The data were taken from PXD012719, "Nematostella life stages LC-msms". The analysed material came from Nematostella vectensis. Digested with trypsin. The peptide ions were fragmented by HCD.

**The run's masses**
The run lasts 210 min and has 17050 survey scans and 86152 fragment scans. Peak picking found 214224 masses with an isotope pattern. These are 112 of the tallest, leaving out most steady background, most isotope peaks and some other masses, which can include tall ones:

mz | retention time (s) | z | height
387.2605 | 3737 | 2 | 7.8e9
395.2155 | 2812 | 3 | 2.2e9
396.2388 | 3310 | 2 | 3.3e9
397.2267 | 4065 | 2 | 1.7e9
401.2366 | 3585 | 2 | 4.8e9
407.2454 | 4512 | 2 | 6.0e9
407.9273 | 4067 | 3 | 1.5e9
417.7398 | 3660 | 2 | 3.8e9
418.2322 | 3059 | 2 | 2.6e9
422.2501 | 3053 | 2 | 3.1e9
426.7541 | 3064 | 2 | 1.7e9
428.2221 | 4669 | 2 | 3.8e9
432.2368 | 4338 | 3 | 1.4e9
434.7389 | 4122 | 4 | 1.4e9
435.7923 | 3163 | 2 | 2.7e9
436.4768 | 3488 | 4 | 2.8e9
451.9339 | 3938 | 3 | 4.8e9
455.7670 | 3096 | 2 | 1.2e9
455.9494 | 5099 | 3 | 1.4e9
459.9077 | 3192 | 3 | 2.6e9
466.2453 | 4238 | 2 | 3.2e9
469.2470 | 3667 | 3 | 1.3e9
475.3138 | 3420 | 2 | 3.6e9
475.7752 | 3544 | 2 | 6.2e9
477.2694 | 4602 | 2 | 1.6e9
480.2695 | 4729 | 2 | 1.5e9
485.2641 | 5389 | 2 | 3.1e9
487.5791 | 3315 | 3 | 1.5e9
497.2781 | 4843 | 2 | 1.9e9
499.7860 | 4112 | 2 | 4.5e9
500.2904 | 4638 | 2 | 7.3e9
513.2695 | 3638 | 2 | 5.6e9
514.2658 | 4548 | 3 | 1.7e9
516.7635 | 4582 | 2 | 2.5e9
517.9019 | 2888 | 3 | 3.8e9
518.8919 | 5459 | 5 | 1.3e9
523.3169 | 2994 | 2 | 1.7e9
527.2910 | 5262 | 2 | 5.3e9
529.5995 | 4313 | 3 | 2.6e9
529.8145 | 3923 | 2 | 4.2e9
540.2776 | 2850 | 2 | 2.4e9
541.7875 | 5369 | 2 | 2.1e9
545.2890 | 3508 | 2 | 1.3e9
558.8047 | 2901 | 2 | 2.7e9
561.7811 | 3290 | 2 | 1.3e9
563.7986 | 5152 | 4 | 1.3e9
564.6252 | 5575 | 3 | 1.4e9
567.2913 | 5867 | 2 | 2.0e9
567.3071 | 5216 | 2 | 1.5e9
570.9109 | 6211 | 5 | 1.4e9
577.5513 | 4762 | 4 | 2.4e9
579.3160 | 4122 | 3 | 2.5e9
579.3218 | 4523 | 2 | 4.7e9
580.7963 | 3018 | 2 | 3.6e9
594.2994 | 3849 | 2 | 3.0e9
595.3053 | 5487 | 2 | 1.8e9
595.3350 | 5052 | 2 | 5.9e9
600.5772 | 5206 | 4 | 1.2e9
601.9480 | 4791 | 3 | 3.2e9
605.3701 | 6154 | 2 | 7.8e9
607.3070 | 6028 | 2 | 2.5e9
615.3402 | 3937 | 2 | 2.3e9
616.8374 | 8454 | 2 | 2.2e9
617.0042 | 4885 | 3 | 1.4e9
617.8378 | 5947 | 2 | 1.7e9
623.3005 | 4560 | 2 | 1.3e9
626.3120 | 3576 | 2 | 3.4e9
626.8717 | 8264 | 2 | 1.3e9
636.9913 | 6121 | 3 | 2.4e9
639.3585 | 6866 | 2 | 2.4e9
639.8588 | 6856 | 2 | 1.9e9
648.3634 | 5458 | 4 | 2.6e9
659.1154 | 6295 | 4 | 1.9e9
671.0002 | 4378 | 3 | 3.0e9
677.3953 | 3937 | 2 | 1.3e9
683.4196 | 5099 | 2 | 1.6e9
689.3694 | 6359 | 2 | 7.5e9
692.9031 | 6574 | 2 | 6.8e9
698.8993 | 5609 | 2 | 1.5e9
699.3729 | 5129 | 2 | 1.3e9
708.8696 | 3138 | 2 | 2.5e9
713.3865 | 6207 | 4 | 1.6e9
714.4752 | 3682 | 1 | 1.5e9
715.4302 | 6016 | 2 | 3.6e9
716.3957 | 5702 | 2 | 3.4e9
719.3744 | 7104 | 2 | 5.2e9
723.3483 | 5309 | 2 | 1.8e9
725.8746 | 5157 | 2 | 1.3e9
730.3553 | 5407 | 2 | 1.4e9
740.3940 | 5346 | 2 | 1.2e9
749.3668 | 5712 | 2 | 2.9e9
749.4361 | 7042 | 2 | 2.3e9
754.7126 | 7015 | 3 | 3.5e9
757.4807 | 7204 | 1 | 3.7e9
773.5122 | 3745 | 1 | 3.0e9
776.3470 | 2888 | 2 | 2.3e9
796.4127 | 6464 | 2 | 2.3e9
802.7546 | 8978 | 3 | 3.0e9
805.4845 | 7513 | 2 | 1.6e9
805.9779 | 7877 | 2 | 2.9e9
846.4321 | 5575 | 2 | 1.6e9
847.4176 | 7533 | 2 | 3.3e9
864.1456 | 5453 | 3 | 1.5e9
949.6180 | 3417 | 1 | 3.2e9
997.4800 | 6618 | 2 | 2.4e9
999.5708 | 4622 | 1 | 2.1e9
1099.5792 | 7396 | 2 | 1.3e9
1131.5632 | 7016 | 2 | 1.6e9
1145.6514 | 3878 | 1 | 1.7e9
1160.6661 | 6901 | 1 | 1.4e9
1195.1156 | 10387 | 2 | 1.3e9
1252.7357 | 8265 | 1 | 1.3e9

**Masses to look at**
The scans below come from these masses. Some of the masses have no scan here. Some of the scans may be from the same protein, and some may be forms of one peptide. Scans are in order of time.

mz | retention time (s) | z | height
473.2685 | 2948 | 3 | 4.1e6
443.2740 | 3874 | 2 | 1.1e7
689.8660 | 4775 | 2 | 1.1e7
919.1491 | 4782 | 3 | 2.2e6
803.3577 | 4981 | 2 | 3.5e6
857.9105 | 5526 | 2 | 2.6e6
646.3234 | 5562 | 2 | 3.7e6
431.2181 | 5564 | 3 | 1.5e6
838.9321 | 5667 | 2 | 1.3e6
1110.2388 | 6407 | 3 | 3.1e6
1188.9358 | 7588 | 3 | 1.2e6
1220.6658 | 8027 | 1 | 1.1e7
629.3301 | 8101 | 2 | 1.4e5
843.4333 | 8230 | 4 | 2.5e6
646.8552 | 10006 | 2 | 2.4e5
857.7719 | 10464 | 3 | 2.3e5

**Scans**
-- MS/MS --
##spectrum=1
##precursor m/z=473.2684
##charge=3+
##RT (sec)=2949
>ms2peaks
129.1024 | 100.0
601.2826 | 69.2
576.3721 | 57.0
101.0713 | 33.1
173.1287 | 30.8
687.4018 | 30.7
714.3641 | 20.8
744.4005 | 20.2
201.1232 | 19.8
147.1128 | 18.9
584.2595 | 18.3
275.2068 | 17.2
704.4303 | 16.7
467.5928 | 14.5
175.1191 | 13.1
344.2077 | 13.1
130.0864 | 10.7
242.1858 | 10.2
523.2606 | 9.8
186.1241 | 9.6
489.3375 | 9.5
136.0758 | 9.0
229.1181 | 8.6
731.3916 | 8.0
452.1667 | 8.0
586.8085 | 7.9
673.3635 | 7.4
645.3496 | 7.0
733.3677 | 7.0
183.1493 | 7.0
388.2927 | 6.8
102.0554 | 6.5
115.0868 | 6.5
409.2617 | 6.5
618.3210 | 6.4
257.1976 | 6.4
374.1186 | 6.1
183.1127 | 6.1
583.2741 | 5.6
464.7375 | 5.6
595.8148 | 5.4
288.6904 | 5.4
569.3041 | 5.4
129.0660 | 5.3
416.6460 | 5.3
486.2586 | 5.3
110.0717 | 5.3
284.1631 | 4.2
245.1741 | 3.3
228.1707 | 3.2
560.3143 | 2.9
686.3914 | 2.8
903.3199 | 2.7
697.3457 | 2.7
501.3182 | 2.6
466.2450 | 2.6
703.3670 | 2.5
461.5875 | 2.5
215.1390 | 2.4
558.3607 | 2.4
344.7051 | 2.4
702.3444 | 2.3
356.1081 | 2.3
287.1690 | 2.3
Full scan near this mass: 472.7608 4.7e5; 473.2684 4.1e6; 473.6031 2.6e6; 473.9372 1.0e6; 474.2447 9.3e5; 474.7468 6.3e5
Possible identities: {"KVEEDIQSTLKK": "very high, 99%"}
Annotated peaks: [(101.07, "Imm-Q"), (102.06, "Imm-E"), (129.10, "y1-H2O"), (130.09, "y1-NH3"), (147.11, "y1"), (201.12, "internal VE-CO"), (215.14, "internal TL"), (228.17, "b2"), (229.12, "internal VE"), (242.19, "internal LK"), (245.17, "y4²⁺"), (257.20, "y2-H2O"), (275.21, "y2"), (288.69, "y5²⁺"), (344.21, "y6-NH3²⁺"), (356.11, "internal EED-H2O"), (374.12, "internal EED"), (388.29, "y3"), (409.26, "y7²⁺"), (467.59, "p-NH3³⁺"), (486.26, "b4"), (489.34, "y4"), (558.36, "y5-H2O"), (576.37, "y5"), (583.27, "b5-H2O"), (584.26, "b5-NH3"), (586.81, "y10-H2O²⁺"), (595.81, "y10²⁺"), (601.28, "b5"), (645.35, "y11²⁺"), (687.40, "y6-NH3"), (697.35, "b6-NH3"), (704.43, "y6"), (714.36, "b6")]

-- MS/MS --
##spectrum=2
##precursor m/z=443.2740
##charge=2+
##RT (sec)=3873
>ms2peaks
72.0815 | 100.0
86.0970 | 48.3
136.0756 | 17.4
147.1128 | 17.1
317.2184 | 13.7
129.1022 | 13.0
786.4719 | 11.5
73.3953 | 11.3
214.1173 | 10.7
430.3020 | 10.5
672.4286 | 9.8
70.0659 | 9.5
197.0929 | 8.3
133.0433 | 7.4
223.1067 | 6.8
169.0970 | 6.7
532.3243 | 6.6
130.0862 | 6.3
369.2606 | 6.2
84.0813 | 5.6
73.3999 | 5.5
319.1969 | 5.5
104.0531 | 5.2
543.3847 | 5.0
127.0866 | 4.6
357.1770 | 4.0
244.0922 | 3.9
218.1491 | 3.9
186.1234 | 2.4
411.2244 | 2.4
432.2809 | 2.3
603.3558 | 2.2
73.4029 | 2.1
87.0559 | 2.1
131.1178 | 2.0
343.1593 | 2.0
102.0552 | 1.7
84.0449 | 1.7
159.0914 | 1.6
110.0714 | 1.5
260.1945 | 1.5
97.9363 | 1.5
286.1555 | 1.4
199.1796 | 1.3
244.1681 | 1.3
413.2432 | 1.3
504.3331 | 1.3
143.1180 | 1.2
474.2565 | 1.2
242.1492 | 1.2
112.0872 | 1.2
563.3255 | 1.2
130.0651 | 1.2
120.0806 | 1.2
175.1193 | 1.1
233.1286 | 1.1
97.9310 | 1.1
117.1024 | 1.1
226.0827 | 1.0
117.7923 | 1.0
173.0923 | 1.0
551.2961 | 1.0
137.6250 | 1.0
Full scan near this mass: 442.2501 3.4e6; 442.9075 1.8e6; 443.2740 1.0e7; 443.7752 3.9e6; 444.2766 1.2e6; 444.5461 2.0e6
Possible identities: {"VNELIGIK": "very high, 99%"}
Annotated peaks: [(72.08, "Imm-V"), (84.04, "Imm-E-H2O"), (84.08, "Imm-K-NH3"), (86.10, "Imm-L/I"), (87.06, "Imm-N"), (102.06, "Imm-E"), (129.10, "y1-H2O"), (130.09, "y1-NH3"), (147.11, "y1"), (186.12, "a2"), (197.09, "b2-NH3"), (214.12, "b2"), (226.08, "internal NE-H2O"), (244.09, "internal NE"), (260.19, "y2"), (317.22, "y3"), (343.16, "b3"), (357.18, "internal NEL"), (430.30, "y4"), (543.38, "y5"), (672.43, "y6"), (786.47, "y7")]

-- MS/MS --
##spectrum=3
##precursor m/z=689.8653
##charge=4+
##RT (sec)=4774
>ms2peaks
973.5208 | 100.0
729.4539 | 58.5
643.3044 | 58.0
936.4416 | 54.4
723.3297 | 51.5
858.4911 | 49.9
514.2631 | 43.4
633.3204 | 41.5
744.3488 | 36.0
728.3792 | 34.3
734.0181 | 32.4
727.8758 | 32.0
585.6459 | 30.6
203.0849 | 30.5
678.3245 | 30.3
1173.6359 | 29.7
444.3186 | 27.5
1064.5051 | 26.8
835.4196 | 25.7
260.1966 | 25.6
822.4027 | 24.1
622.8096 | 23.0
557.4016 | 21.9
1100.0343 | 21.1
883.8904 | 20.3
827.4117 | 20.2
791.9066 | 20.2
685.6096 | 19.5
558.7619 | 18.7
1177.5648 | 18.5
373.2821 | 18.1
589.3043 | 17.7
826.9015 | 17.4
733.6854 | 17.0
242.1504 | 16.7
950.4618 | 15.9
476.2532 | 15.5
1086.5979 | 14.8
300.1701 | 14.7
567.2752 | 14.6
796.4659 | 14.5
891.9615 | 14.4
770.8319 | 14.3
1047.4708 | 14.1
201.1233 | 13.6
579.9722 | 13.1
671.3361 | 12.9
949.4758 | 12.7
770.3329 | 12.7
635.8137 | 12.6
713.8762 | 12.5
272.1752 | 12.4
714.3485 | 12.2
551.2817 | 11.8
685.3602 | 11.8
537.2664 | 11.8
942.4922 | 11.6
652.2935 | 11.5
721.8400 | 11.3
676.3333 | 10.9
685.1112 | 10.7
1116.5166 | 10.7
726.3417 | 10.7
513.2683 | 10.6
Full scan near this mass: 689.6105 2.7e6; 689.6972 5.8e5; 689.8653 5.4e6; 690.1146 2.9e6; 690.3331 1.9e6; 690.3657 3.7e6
Possible identities: {"IREDETKEDKPIQSLDEGDIALLK isolated at M+1": "very high, 99%"}
Annotated peaks: [(201.12, "internal SL"), (242.15, "internal IQ"), (260.20, "y2"), (373.28, "y3"), (444.32, "y4"), (514.26, "b4"), (557.40, "y5"), (558.76, "b9²⁺"), (622.81, "b10²⁺"), (633.32, "b16³⁺"), (643.30, "b5"), (671.34, "b11²⁺"), (676.33, "b17³⁺"), (685.11, "p-H2O⁴⁺"), (685.36, "p-NH3⁴⁺"), (685.61, "p-NH3⁴⁺ M+1"), (726.34, "b6-H2O"), (727.88, "b12²⁺"), (728.38, "b12²⁺ M+1"), (729.45, "y7"), (733.69, "b19³⁺"), (734.02, "b19³⁺ M+1"), (744.35, "b6"), (791.91, "b13²⁺"), (826.90, "b14-NH3²⁺"), (835.42, "b14²⁺"), (858.49, "y8"), (891.96, "b15²⁺"), (942.49, "y17²⁺"), (949.48, "b16²⁺"), (973.52, "y9"), (1086.60, "y10"), (1100.03, "b19²⁺"), (1116.52, "b9"), (1173.64, "y11")]

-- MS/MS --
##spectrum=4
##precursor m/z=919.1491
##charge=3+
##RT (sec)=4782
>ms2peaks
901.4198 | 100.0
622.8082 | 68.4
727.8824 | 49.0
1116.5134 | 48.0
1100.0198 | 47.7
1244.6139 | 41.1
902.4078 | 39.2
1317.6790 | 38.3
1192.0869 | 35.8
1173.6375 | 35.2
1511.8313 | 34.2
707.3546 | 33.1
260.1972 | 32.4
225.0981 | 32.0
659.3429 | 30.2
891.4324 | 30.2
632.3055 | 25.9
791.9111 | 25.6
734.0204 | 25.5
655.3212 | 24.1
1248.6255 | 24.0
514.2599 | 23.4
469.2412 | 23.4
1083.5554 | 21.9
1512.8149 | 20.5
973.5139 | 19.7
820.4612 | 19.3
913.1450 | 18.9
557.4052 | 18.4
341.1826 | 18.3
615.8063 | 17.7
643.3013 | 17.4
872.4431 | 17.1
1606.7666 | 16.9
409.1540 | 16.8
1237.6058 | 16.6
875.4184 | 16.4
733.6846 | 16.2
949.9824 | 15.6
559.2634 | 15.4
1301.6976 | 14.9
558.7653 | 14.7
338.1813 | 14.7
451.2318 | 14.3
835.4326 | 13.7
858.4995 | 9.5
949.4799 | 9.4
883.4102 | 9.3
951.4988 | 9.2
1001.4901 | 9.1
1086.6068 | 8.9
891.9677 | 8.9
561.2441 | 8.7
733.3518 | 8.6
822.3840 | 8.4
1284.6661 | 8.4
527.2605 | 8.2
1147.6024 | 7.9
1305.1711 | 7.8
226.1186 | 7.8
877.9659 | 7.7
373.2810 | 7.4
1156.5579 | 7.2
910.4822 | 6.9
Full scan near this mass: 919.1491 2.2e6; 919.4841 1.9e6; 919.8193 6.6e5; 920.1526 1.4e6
Possible identities: {"IREDETKEDKPIQSLDEGDIALLK": "very high, 99%"}
Annotated peaks: [(260.20, "y2"), (341.18, "internal DKP"), (373.28, "y3"), (514.26, "b4"), (557.41, "y5"), (558.77, "b9²⁺"), (559.26, "b9²⁺ M+1"), (622.81, "b10²⁺"), (643.30, "b5"), (727.88, "b12²⁺"), (791.91, "b13²⁺"), (820.46, "y15²⁺"), (835.43, "b14²⁺"), (858.50, "y8"), (872.44, "b7"), (877.97, "y16²⁺"), (891.97, "b15²⁺"), (913.15, "p-H2O³⁺"), (949.48, "b16²⁺"), (949.98, "b16²⁺ M+1"), (973.51, "y9"), (1001.49, "b8"), (1086.61, "y10"), (1100.02, "b19²⁺"), (1116.51, "b9"), (1156.56, "b20²⁺"), (1173.64, "y11"), (1192.09, "b21²⁺"), (1244.61, "b10"), (1248.63, "b22²⁺"), (1284.67, "y12-NH3"), (1301.70, "y12"), (1305.17, "b23²⁺"), (1511.83, "y14")]

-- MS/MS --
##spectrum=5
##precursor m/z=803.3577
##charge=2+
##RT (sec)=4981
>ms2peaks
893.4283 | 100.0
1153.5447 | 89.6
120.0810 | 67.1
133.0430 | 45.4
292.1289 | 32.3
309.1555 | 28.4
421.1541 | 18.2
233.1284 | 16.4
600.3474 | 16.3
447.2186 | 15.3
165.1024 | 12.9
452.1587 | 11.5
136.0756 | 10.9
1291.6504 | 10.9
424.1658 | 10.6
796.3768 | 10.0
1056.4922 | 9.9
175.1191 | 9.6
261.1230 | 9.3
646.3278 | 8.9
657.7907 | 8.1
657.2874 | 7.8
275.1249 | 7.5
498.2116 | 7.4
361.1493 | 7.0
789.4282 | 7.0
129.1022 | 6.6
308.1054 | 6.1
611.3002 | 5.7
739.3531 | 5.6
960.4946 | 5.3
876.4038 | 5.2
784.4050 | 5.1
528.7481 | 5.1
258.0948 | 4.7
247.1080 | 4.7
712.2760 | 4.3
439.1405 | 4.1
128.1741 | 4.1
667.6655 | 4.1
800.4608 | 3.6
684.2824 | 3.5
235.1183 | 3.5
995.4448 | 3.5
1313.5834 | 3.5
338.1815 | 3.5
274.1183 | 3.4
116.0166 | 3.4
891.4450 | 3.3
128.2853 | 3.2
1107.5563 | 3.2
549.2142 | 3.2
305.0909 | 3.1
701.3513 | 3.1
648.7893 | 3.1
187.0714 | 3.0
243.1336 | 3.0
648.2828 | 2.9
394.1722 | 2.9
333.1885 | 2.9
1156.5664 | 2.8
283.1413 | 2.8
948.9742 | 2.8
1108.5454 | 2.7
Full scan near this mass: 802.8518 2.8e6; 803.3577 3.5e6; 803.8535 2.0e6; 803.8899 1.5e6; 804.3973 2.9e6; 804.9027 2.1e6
Possible identities: unknown

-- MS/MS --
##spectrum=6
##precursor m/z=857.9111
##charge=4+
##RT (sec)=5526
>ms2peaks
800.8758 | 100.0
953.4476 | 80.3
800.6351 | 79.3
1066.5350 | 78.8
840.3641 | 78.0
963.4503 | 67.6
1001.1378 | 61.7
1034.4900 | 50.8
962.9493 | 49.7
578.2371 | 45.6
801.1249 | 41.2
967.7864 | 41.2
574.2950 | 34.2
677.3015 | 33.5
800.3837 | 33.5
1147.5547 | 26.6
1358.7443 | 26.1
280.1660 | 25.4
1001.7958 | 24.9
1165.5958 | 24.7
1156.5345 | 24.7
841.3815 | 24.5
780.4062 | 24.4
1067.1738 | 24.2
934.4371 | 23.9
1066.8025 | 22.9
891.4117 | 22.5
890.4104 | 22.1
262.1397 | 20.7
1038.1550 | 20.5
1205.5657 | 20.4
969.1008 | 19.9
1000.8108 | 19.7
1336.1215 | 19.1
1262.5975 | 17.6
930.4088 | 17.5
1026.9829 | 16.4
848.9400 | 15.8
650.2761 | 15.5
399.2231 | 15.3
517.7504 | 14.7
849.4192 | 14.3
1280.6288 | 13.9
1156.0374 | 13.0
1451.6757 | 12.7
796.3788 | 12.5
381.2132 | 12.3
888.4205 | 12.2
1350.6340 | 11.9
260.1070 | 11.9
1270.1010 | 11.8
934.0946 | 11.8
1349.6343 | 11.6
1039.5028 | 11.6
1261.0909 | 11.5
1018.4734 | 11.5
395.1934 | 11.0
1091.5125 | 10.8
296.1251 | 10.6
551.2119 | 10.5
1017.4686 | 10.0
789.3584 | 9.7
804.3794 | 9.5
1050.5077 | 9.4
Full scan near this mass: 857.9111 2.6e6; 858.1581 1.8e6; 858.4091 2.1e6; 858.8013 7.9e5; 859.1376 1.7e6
Possible identities: {"IDPTVTMMQVEEKPDVTYSDIGGC[Carbamidomethyl]KEQIDK isolated at M+2": "very high, 99%"}
Annotated peaks: [(262.14, "y2"), (399.22, "internal PTVT"), (517.75, "y9²⁺"), (574.30, "y10²⁺"), (800.38, "b14²⁺"), (890.41, "y23³⁺"), (934.09, "y24³⁺"), (934.44, "y24³⁺ M+1"), (962.95, "y17²⁺"), (963.45, "y17²⁺ M+1"), (967.79, "y25³⁺"), (1000.81, "y26³⁺"), (1001.14, "y26³⁺ M+1"), (1017.47, "b9"), (1018.47, "y18-NH3²⁺"), (1026.98, "y18²⁺"), (1034.49, "y9"), (1039.50, "b18²⁺"), (1091.51, "y19²⁺"), (1147.55, "y10"), (1156.04, "y20²⁺"), (1156.53, "y20²⁺ M+1"), (1205.57, "y21²⁺"), (1261.09, "y22-NH3²⁺"), (1262.60, "y11"), (1349.63, "y12"), (1350.63, "y12 M+1")]

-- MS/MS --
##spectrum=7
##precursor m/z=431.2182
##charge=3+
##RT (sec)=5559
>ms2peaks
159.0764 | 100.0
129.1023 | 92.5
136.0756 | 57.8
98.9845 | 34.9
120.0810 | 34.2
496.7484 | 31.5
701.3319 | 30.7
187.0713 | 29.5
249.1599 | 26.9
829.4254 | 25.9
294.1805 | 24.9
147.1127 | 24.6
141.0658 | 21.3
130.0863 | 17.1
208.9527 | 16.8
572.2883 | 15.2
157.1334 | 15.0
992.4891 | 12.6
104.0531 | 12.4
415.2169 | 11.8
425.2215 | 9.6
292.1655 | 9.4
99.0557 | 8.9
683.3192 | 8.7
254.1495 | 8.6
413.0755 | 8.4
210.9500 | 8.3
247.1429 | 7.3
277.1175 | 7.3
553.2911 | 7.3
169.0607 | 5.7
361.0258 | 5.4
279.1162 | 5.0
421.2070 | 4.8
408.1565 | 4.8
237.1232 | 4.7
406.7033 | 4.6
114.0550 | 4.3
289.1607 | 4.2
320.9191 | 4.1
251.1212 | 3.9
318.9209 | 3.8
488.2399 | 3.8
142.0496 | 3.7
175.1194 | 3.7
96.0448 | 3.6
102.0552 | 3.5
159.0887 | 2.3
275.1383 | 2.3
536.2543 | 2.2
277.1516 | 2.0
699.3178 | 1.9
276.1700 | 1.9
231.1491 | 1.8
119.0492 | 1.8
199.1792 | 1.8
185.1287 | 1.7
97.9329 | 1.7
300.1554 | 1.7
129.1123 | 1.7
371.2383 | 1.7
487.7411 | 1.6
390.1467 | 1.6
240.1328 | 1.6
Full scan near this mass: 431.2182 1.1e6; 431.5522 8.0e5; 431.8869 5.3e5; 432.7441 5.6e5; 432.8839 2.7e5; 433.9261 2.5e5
Possible identities: {"DAIYKEFMFK": "very high, 99%"}
Annotated peaks: [(102.06, "Imm-E"), (104.05, "Imm-M"), (120.08, "Imm-F"), (129.10, "y1-H2O"), (130.09, "y1-NH3"), (136.08, "Imm-Y"), (147.11, "y1"), (157.13, "internal AI-CO"), (159.08, "a2"), (169.06, "b2-H2O"), (185.13, "internal AI"), (187.07, "b2"), (251.12, "internal FM-CO"), (276.17, "y2-H2O"), (277.12, "internal EF"), (277.15, "y2-NH3"), (279.12, "internal FM"), (292.17, "internal YK"), (294.18, "y2"), (300.16, "b3"), (390.15, "internal EFM-H2O"), (406.70, "y6-NH3²⁺"), (408.16, "internal EFM"), (415.22, "y6²⁺"), (421.21, "internal YKE"), (425.22, "y3"), (487.74, "y7-H2O²⁺"), (488.24, "y7-NH3²⁺"), (496.75, "y7²⁺"), (536.25, "internal KEFM"), (553.29, "y8²⁺"), (572.29, "y4"), (683.32, "y5-H2O"), (701.33, "y5"), (829.43, "y6"), (992.49, "y7")]

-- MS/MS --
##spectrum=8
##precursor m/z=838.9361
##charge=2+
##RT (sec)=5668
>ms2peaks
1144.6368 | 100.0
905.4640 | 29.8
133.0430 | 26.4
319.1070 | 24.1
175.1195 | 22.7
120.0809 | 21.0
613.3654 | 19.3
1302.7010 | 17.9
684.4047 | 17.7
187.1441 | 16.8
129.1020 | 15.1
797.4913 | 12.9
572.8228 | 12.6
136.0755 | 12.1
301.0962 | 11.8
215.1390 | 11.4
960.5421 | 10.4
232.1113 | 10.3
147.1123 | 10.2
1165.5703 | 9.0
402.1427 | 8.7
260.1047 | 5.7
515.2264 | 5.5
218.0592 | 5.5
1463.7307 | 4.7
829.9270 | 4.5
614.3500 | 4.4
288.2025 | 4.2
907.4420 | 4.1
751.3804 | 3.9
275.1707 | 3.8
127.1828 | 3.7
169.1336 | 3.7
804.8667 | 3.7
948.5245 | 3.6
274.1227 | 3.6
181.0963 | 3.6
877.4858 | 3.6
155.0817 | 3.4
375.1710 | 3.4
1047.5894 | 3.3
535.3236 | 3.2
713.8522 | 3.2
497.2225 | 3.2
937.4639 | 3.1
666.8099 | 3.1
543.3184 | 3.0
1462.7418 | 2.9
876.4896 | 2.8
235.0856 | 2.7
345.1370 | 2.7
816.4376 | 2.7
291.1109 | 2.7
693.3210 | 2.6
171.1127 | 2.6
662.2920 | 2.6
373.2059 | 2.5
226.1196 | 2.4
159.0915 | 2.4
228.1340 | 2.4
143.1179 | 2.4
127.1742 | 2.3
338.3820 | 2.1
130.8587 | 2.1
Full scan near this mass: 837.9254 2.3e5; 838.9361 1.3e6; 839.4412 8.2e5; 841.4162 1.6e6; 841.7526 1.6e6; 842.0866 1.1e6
Possible identities: {"TLC[Carbamidomethyl]GTPSYLAPEVLR": "very high, 99%"}
Annotated peaks: [(133.04, "Imm-C(cam)"), (136.08, "Imm-Y"), (175.12, "y1"), (187.14, "a2"), (215.14, "b2"), (218.06, "internal C[Carbamidomethyl]G"), (274.12, "internal LC[Carbamidomethyl]"), (288.20, "y2"), (301.10, "internal C[Carbamidomethyl]GT-H2O"), (319.11, "internal C[Carbamidomethyl]GT"), (375.17, "b3"), (515.23, "b5-H2O"), (572.82, "y10²⁺"), (613.37, "y5"), (614.35, "y11-H2O²⁺"), (684.40, "y6"), (797.49, "y7"), (829.93, "p-H2O²⁺"), (960.54, "y8"), (1047.59, "y9"), (1144.64, "y10"), (1302.70, "y12"), (1462.74, "y13")]

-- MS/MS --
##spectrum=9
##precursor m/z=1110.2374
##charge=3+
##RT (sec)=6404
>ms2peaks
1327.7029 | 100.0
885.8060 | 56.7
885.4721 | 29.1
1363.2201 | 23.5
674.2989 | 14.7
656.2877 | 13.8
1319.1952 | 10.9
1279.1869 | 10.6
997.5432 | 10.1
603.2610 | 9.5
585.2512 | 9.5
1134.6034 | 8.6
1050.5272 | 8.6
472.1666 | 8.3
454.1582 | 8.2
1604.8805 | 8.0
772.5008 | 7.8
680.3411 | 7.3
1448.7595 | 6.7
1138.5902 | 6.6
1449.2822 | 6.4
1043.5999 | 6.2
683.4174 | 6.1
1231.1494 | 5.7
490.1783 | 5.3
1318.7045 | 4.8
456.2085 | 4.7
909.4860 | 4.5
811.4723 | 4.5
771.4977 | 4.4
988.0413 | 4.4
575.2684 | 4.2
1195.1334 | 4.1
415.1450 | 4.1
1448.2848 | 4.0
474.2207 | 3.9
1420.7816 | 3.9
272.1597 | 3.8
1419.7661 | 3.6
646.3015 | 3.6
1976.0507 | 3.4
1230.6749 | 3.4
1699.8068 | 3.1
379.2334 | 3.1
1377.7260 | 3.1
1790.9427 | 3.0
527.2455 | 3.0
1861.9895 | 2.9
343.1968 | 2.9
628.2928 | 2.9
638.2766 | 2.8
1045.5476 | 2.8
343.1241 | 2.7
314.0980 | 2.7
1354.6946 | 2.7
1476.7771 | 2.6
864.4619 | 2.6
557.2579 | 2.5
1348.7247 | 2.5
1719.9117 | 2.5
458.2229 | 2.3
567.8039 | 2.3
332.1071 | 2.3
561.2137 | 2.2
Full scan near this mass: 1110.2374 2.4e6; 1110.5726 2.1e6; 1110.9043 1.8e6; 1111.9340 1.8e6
Possible identities: {"ESDTGLAPPALWDLAADKQTLHGEQPLQVAR isolated at M+1": "very high, 99%"}
Annotated peaks: [(272.16, "internal TGL"), (314.10, "b3-H2O"), (332.11, "b3"), (343.20, "internal QTL"), (379.23, "internal LAPP"), (415.15, "b4-H2O"), (472.17, "b5-H2O"), (490.18, "b5"), (567.80, "y10²⁺"), (575.27, "a6"), (585.25, "b6-H2O"), (603.26, "b6"), (646.30, "a7"), (656.29, "b7-H2O"), (674.30, "b7"), (680.34, "internal PPALWD"), (683.42, "y6"), (811.47, "y7"), (988.04, "y18²⁺"), (997.54, "y9"), (1045.55, "y19²⁺"), (1134.60, "y10"), (1138.59, "y20²⁺"), (1195.13, "y21²⁺"), (1279.19, "y23²⁺"), (1318.70, "y24-H2O²⁺"), (1319.20, "y24-NH3²⁺"), (1327.70, "y24²⁺"), (1348.72, "y12"), (1354.69, "y25-NH3²⁺"), (1363.22, "y25²⁺"), (1419.77, "y26²⁺"), (1448.28, "y27²⁺"), (1476.78, "y13"), (1604.88, "y14"), (1719.91, "y15"), (1790.94, "y16"), (1861.99, "y17")]

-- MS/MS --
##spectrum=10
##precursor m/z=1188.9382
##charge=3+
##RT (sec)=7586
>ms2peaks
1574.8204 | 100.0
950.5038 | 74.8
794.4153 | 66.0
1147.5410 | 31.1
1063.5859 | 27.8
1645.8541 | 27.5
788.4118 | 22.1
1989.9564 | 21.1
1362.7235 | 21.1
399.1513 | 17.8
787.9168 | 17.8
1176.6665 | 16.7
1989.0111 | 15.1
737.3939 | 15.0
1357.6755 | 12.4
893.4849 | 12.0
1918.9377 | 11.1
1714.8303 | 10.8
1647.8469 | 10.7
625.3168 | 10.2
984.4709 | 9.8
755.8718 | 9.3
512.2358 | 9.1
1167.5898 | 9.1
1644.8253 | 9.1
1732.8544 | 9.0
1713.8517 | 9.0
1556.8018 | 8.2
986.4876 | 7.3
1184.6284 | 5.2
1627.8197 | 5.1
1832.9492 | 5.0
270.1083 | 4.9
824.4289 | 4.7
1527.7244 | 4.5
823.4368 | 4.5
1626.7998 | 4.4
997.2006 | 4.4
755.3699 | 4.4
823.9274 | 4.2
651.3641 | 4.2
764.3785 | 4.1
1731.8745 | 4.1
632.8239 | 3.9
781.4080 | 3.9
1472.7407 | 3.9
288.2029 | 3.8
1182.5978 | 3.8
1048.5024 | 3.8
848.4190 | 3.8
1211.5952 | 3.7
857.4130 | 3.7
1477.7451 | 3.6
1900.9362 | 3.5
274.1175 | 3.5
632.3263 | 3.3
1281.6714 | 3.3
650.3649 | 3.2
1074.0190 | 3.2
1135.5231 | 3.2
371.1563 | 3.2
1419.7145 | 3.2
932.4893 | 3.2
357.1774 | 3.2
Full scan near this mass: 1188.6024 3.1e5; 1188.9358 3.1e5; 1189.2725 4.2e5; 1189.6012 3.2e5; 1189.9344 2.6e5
Possible identities: {"VLYSSAPHEYPITSVSWAPDGELLGVGSFNTLR isolated at M+2": "very high, 99%"}
Annotated peaks: [(270.11, "internal PDG"), (274.12, "internal SW"), (288.20, "y2"), (399.15, "internal PDGE"), (512.24, "internal PDGEL"), (625.32, "internal PDGELL"), (650.36, "y5"), (651.36, "y5 M+1"), (737.39, "y6"), (764.38, "b14-H2O²⁺"), (787.92, "y15²⁺"), (788.41, "y15²⁺ M+1"), (794.42, "y7"), (823.44, "y16²⁺"), (857.41, "b16-H2O²⁺"), (893.48, "y8"), (932.49, "y9-H2O"), (950.50, "y9"), (984.47, "b9"), (1063.59, "y10"), (1147.54, "b10"), (1176.67, "y11"), (1182.60, "p-NH3³⁺"), (1357.68, "b12"), (1362.72, "y13"), (1477.75, "y14"), (1527.72, "b14-H2O"), (1556.80, "y15-H2O"), (1574.82, "y15"), (1626.80, "b15-H2O"), (1627.82, "y16-H2O"), (1644.83, "b15"), (1645.85, "y16"), (1713.85, "b16-H2O"), (1731.87, "b16"), (1900.94, "y18-H2O"), (1918.94, "y18")]

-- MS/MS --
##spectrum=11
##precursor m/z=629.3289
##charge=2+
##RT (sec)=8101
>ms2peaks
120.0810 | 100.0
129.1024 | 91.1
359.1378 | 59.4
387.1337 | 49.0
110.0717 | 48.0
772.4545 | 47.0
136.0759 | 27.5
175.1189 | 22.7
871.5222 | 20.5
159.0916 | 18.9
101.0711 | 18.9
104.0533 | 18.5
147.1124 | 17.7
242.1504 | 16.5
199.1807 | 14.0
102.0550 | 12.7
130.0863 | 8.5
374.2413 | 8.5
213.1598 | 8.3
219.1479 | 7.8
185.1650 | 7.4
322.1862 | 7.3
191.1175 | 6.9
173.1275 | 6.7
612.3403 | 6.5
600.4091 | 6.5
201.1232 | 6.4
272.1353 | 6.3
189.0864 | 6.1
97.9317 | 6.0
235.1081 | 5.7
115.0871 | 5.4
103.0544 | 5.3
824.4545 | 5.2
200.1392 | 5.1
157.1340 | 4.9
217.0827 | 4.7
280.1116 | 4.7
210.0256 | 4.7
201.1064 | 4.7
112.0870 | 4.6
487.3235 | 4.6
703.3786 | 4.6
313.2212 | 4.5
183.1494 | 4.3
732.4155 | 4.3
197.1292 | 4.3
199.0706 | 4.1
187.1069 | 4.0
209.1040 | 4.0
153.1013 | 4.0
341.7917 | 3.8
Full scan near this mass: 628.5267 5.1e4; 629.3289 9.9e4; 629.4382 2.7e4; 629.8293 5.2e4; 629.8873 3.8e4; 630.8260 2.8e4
Possible identities: unidentified

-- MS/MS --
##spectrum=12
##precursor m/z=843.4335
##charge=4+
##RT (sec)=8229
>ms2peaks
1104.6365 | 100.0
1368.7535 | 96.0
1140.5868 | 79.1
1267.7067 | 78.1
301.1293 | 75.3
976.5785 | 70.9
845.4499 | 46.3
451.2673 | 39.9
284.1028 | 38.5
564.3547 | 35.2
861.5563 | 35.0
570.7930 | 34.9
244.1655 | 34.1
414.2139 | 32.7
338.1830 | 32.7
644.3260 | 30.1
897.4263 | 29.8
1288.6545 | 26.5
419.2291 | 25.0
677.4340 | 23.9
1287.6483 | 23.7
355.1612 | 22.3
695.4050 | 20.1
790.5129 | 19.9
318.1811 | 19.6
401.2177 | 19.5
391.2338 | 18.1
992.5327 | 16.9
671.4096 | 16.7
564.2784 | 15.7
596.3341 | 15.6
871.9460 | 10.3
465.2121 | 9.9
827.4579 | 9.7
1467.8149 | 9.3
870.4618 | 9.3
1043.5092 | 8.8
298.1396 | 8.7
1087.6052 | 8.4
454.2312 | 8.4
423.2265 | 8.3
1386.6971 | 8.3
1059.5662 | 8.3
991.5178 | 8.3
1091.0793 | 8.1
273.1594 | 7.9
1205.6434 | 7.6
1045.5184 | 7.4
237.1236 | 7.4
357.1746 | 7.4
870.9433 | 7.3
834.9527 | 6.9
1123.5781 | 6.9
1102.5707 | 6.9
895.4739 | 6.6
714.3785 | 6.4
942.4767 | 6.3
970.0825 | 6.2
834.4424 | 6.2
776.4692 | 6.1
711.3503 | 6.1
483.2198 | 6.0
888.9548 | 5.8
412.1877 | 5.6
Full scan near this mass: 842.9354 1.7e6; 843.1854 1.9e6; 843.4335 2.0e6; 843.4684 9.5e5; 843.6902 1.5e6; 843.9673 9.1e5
Possible identities: {"WNLLSDETTEVVKLPQEVFPTDLHWFPK isolated at M+2": "high, 90%"}
Annotated peaks: [(244.17, "y2"), (284.10, "b2-NH3"), (301.13, "b2"), (355.16, "internal PQE"), (357.17, "internal QEV"), (391.23, "y3"), (414.21, "b3"), (454.23, "internal PQEV"), (564.28, "internal PTDLH"), (570.79, "y9²⁺"), (644.33, "y10²⁺"), (711.35, "b6-H2O"), (714.38, "y5"), (827.46, "y6"), (870.94, "y14²⁺"), (942.48, "y7"), (991.52, "y16²⁺"), (1123.58, "y9-NH3"), (1140.59, "y9"), (1205.64, "y20²⁺"), (1287.65, "y10"), (1288.65, "y10 M+1"), (1386.70, "y11")]

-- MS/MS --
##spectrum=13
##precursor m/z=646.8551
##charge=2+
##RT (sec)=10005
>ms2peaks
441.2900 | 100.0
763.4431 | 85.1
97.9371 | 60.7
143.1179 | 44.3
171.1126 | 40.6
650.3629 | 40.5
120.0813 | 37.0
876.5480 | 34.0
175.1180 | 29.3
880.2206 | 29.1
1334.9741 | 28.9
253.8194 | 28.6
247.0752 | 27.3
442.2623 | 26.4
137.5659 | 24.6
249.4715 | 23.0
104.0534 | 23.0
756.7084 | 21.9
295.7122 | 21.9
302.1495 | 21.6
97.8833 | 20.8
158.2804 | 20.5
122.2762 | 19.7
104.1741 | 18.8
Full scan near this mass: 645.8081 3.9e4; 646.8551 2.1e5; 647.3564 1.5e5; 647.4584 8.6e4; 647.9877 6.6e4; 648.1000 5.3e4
Possible identities: {"GIMDIISQIFR": "high, 90%"}
Annotated peaks: [(104.05, "Imm-M"), (120.08, "Imm-F"), (143.12, "a2"), (171.11, "b2"), (175.12, "y1"), (302.15, "b3"), (442.26, "internal IISQ"), (650.36, "y5"), (763.44, "y6")]

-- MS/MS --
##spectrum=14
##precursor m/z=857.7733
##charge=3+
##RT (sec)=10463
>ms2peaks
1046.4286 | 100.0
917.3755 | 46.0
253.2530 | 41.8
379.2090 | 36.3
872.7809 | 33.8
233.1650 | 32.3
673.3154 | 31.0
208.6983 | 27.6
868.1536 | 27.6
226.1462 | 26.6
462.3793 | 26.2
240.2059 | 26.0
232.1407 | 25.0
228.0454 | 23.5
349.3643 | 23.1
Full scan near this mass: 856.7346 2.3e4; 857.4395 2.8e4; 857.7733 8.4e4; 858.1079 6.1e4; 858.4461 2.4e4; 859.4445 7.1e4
Possible identities: {"LFPLGPGFQLVELIEDEYMFGR isolated at M+1": "low, 60%"}
Annotated peaks: [(232.14, "y2"), (233.17, "a2"), (379.21, "y3"), (673.32, "y5"), (917.38, "y7"), (1046.43, "y8")]

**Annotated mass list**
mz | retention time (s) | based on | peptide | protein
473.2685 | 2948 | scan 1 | KVEEDIQSTLKK | 26S proteasome regulatory subunit 7 (A7SFJ3)
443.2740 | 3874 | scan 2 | VNELIGIK | 26S proteasome regulatory subunit 7 (A7SFJ3)
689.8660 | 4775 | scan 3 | IREDETKEDKPIQSLDEGDIALLK isolated at M+1 | 26S proteasome regulatory subunit 7 (A7SFJ3)
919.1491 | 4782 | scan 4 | IREDETKEDKPIQSLDEGDIALLK | 26S proteasome regulatory subunit 7 (A7SFJ3)
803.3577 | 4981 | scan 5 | unknown | -
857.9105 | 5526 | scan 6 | IDPTVTMMQVEEKPDVTYSDIGGC[Carbamidomethyl]KEQIDK isolated at M+2 | 26S proteasome regulatory subunit 7 (A7SFJ3)
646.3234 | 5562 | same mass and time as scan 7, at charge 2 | DAIYKEFMFK | 4a-hydroxytetrahydrobiopterin dehydratase (A7RIT0)
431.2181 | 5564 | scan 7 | DAIYKEFMFK | 4a-hydroxytetrahydrobiopterin dehydratase (A7RIT0)
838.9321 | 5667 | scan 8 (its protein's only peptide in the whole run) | TLC[Carbamidomethyl]GTPSYLAPEVLR | Serine/threonine-protein kinase Chk2 (A7RVB0) (rests on one peptide)
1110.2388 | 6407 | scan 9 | ESDTGLAPPALWDLAADKQTLHGEQPLQVAR isolated at M+1 | 26S proteasome regulatory subunit 7 (A7SFJ3)
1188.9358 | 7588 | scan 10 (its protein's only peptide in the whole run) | VLYSSAPHEYPITSVSWAPDGELLGVGSFNTLR isolated at M+2 | Intraflagellar transport protein 80 homolog (A7S6M0) (rests on one peptide)
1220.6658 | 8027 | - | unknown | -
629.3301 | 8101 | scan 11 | unknown | -
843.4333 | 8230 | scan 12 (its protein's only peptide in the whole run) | WNLLSDETTEVVKLPQEVFPTDLHWFPK isolated at M+2 | Intraflagellar transport protein 80 homolog (A7S6M0) (rests on one peptide)
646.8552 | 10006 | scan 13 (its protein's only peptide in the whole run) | GIMDIISQIFR | Rapamycin-insensitive companion of mTOR (A7SRE9) (rests on one peptide)
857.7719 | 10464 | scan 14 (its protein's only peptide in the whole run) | LFPLGPGFQLVELIEDEYMFGR isolated at M+1 (uncertain) | Serine/threonine-protein kinase Chk2 (A7RVB0), if the peptide is right (rests on one peptide)

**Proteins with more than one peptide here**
- Scans 1, 2, 3, 4, 6 and 9: 5 peptides of 26S proteasome regulatory subunit 7 (NEMVEDRAFT_v1g189255, A7SFJ3). These scans cover residues 12-35, 48-98 and 158-187 of its 434 residues.
- Scans 10 and 12: 2 peptides of Intraflagellar transport protein 80 homolog (NEMVEDRAFT_v1g167102, A7S6M0). These scans cover residues 40-67 and 221-253 of its 771 residues.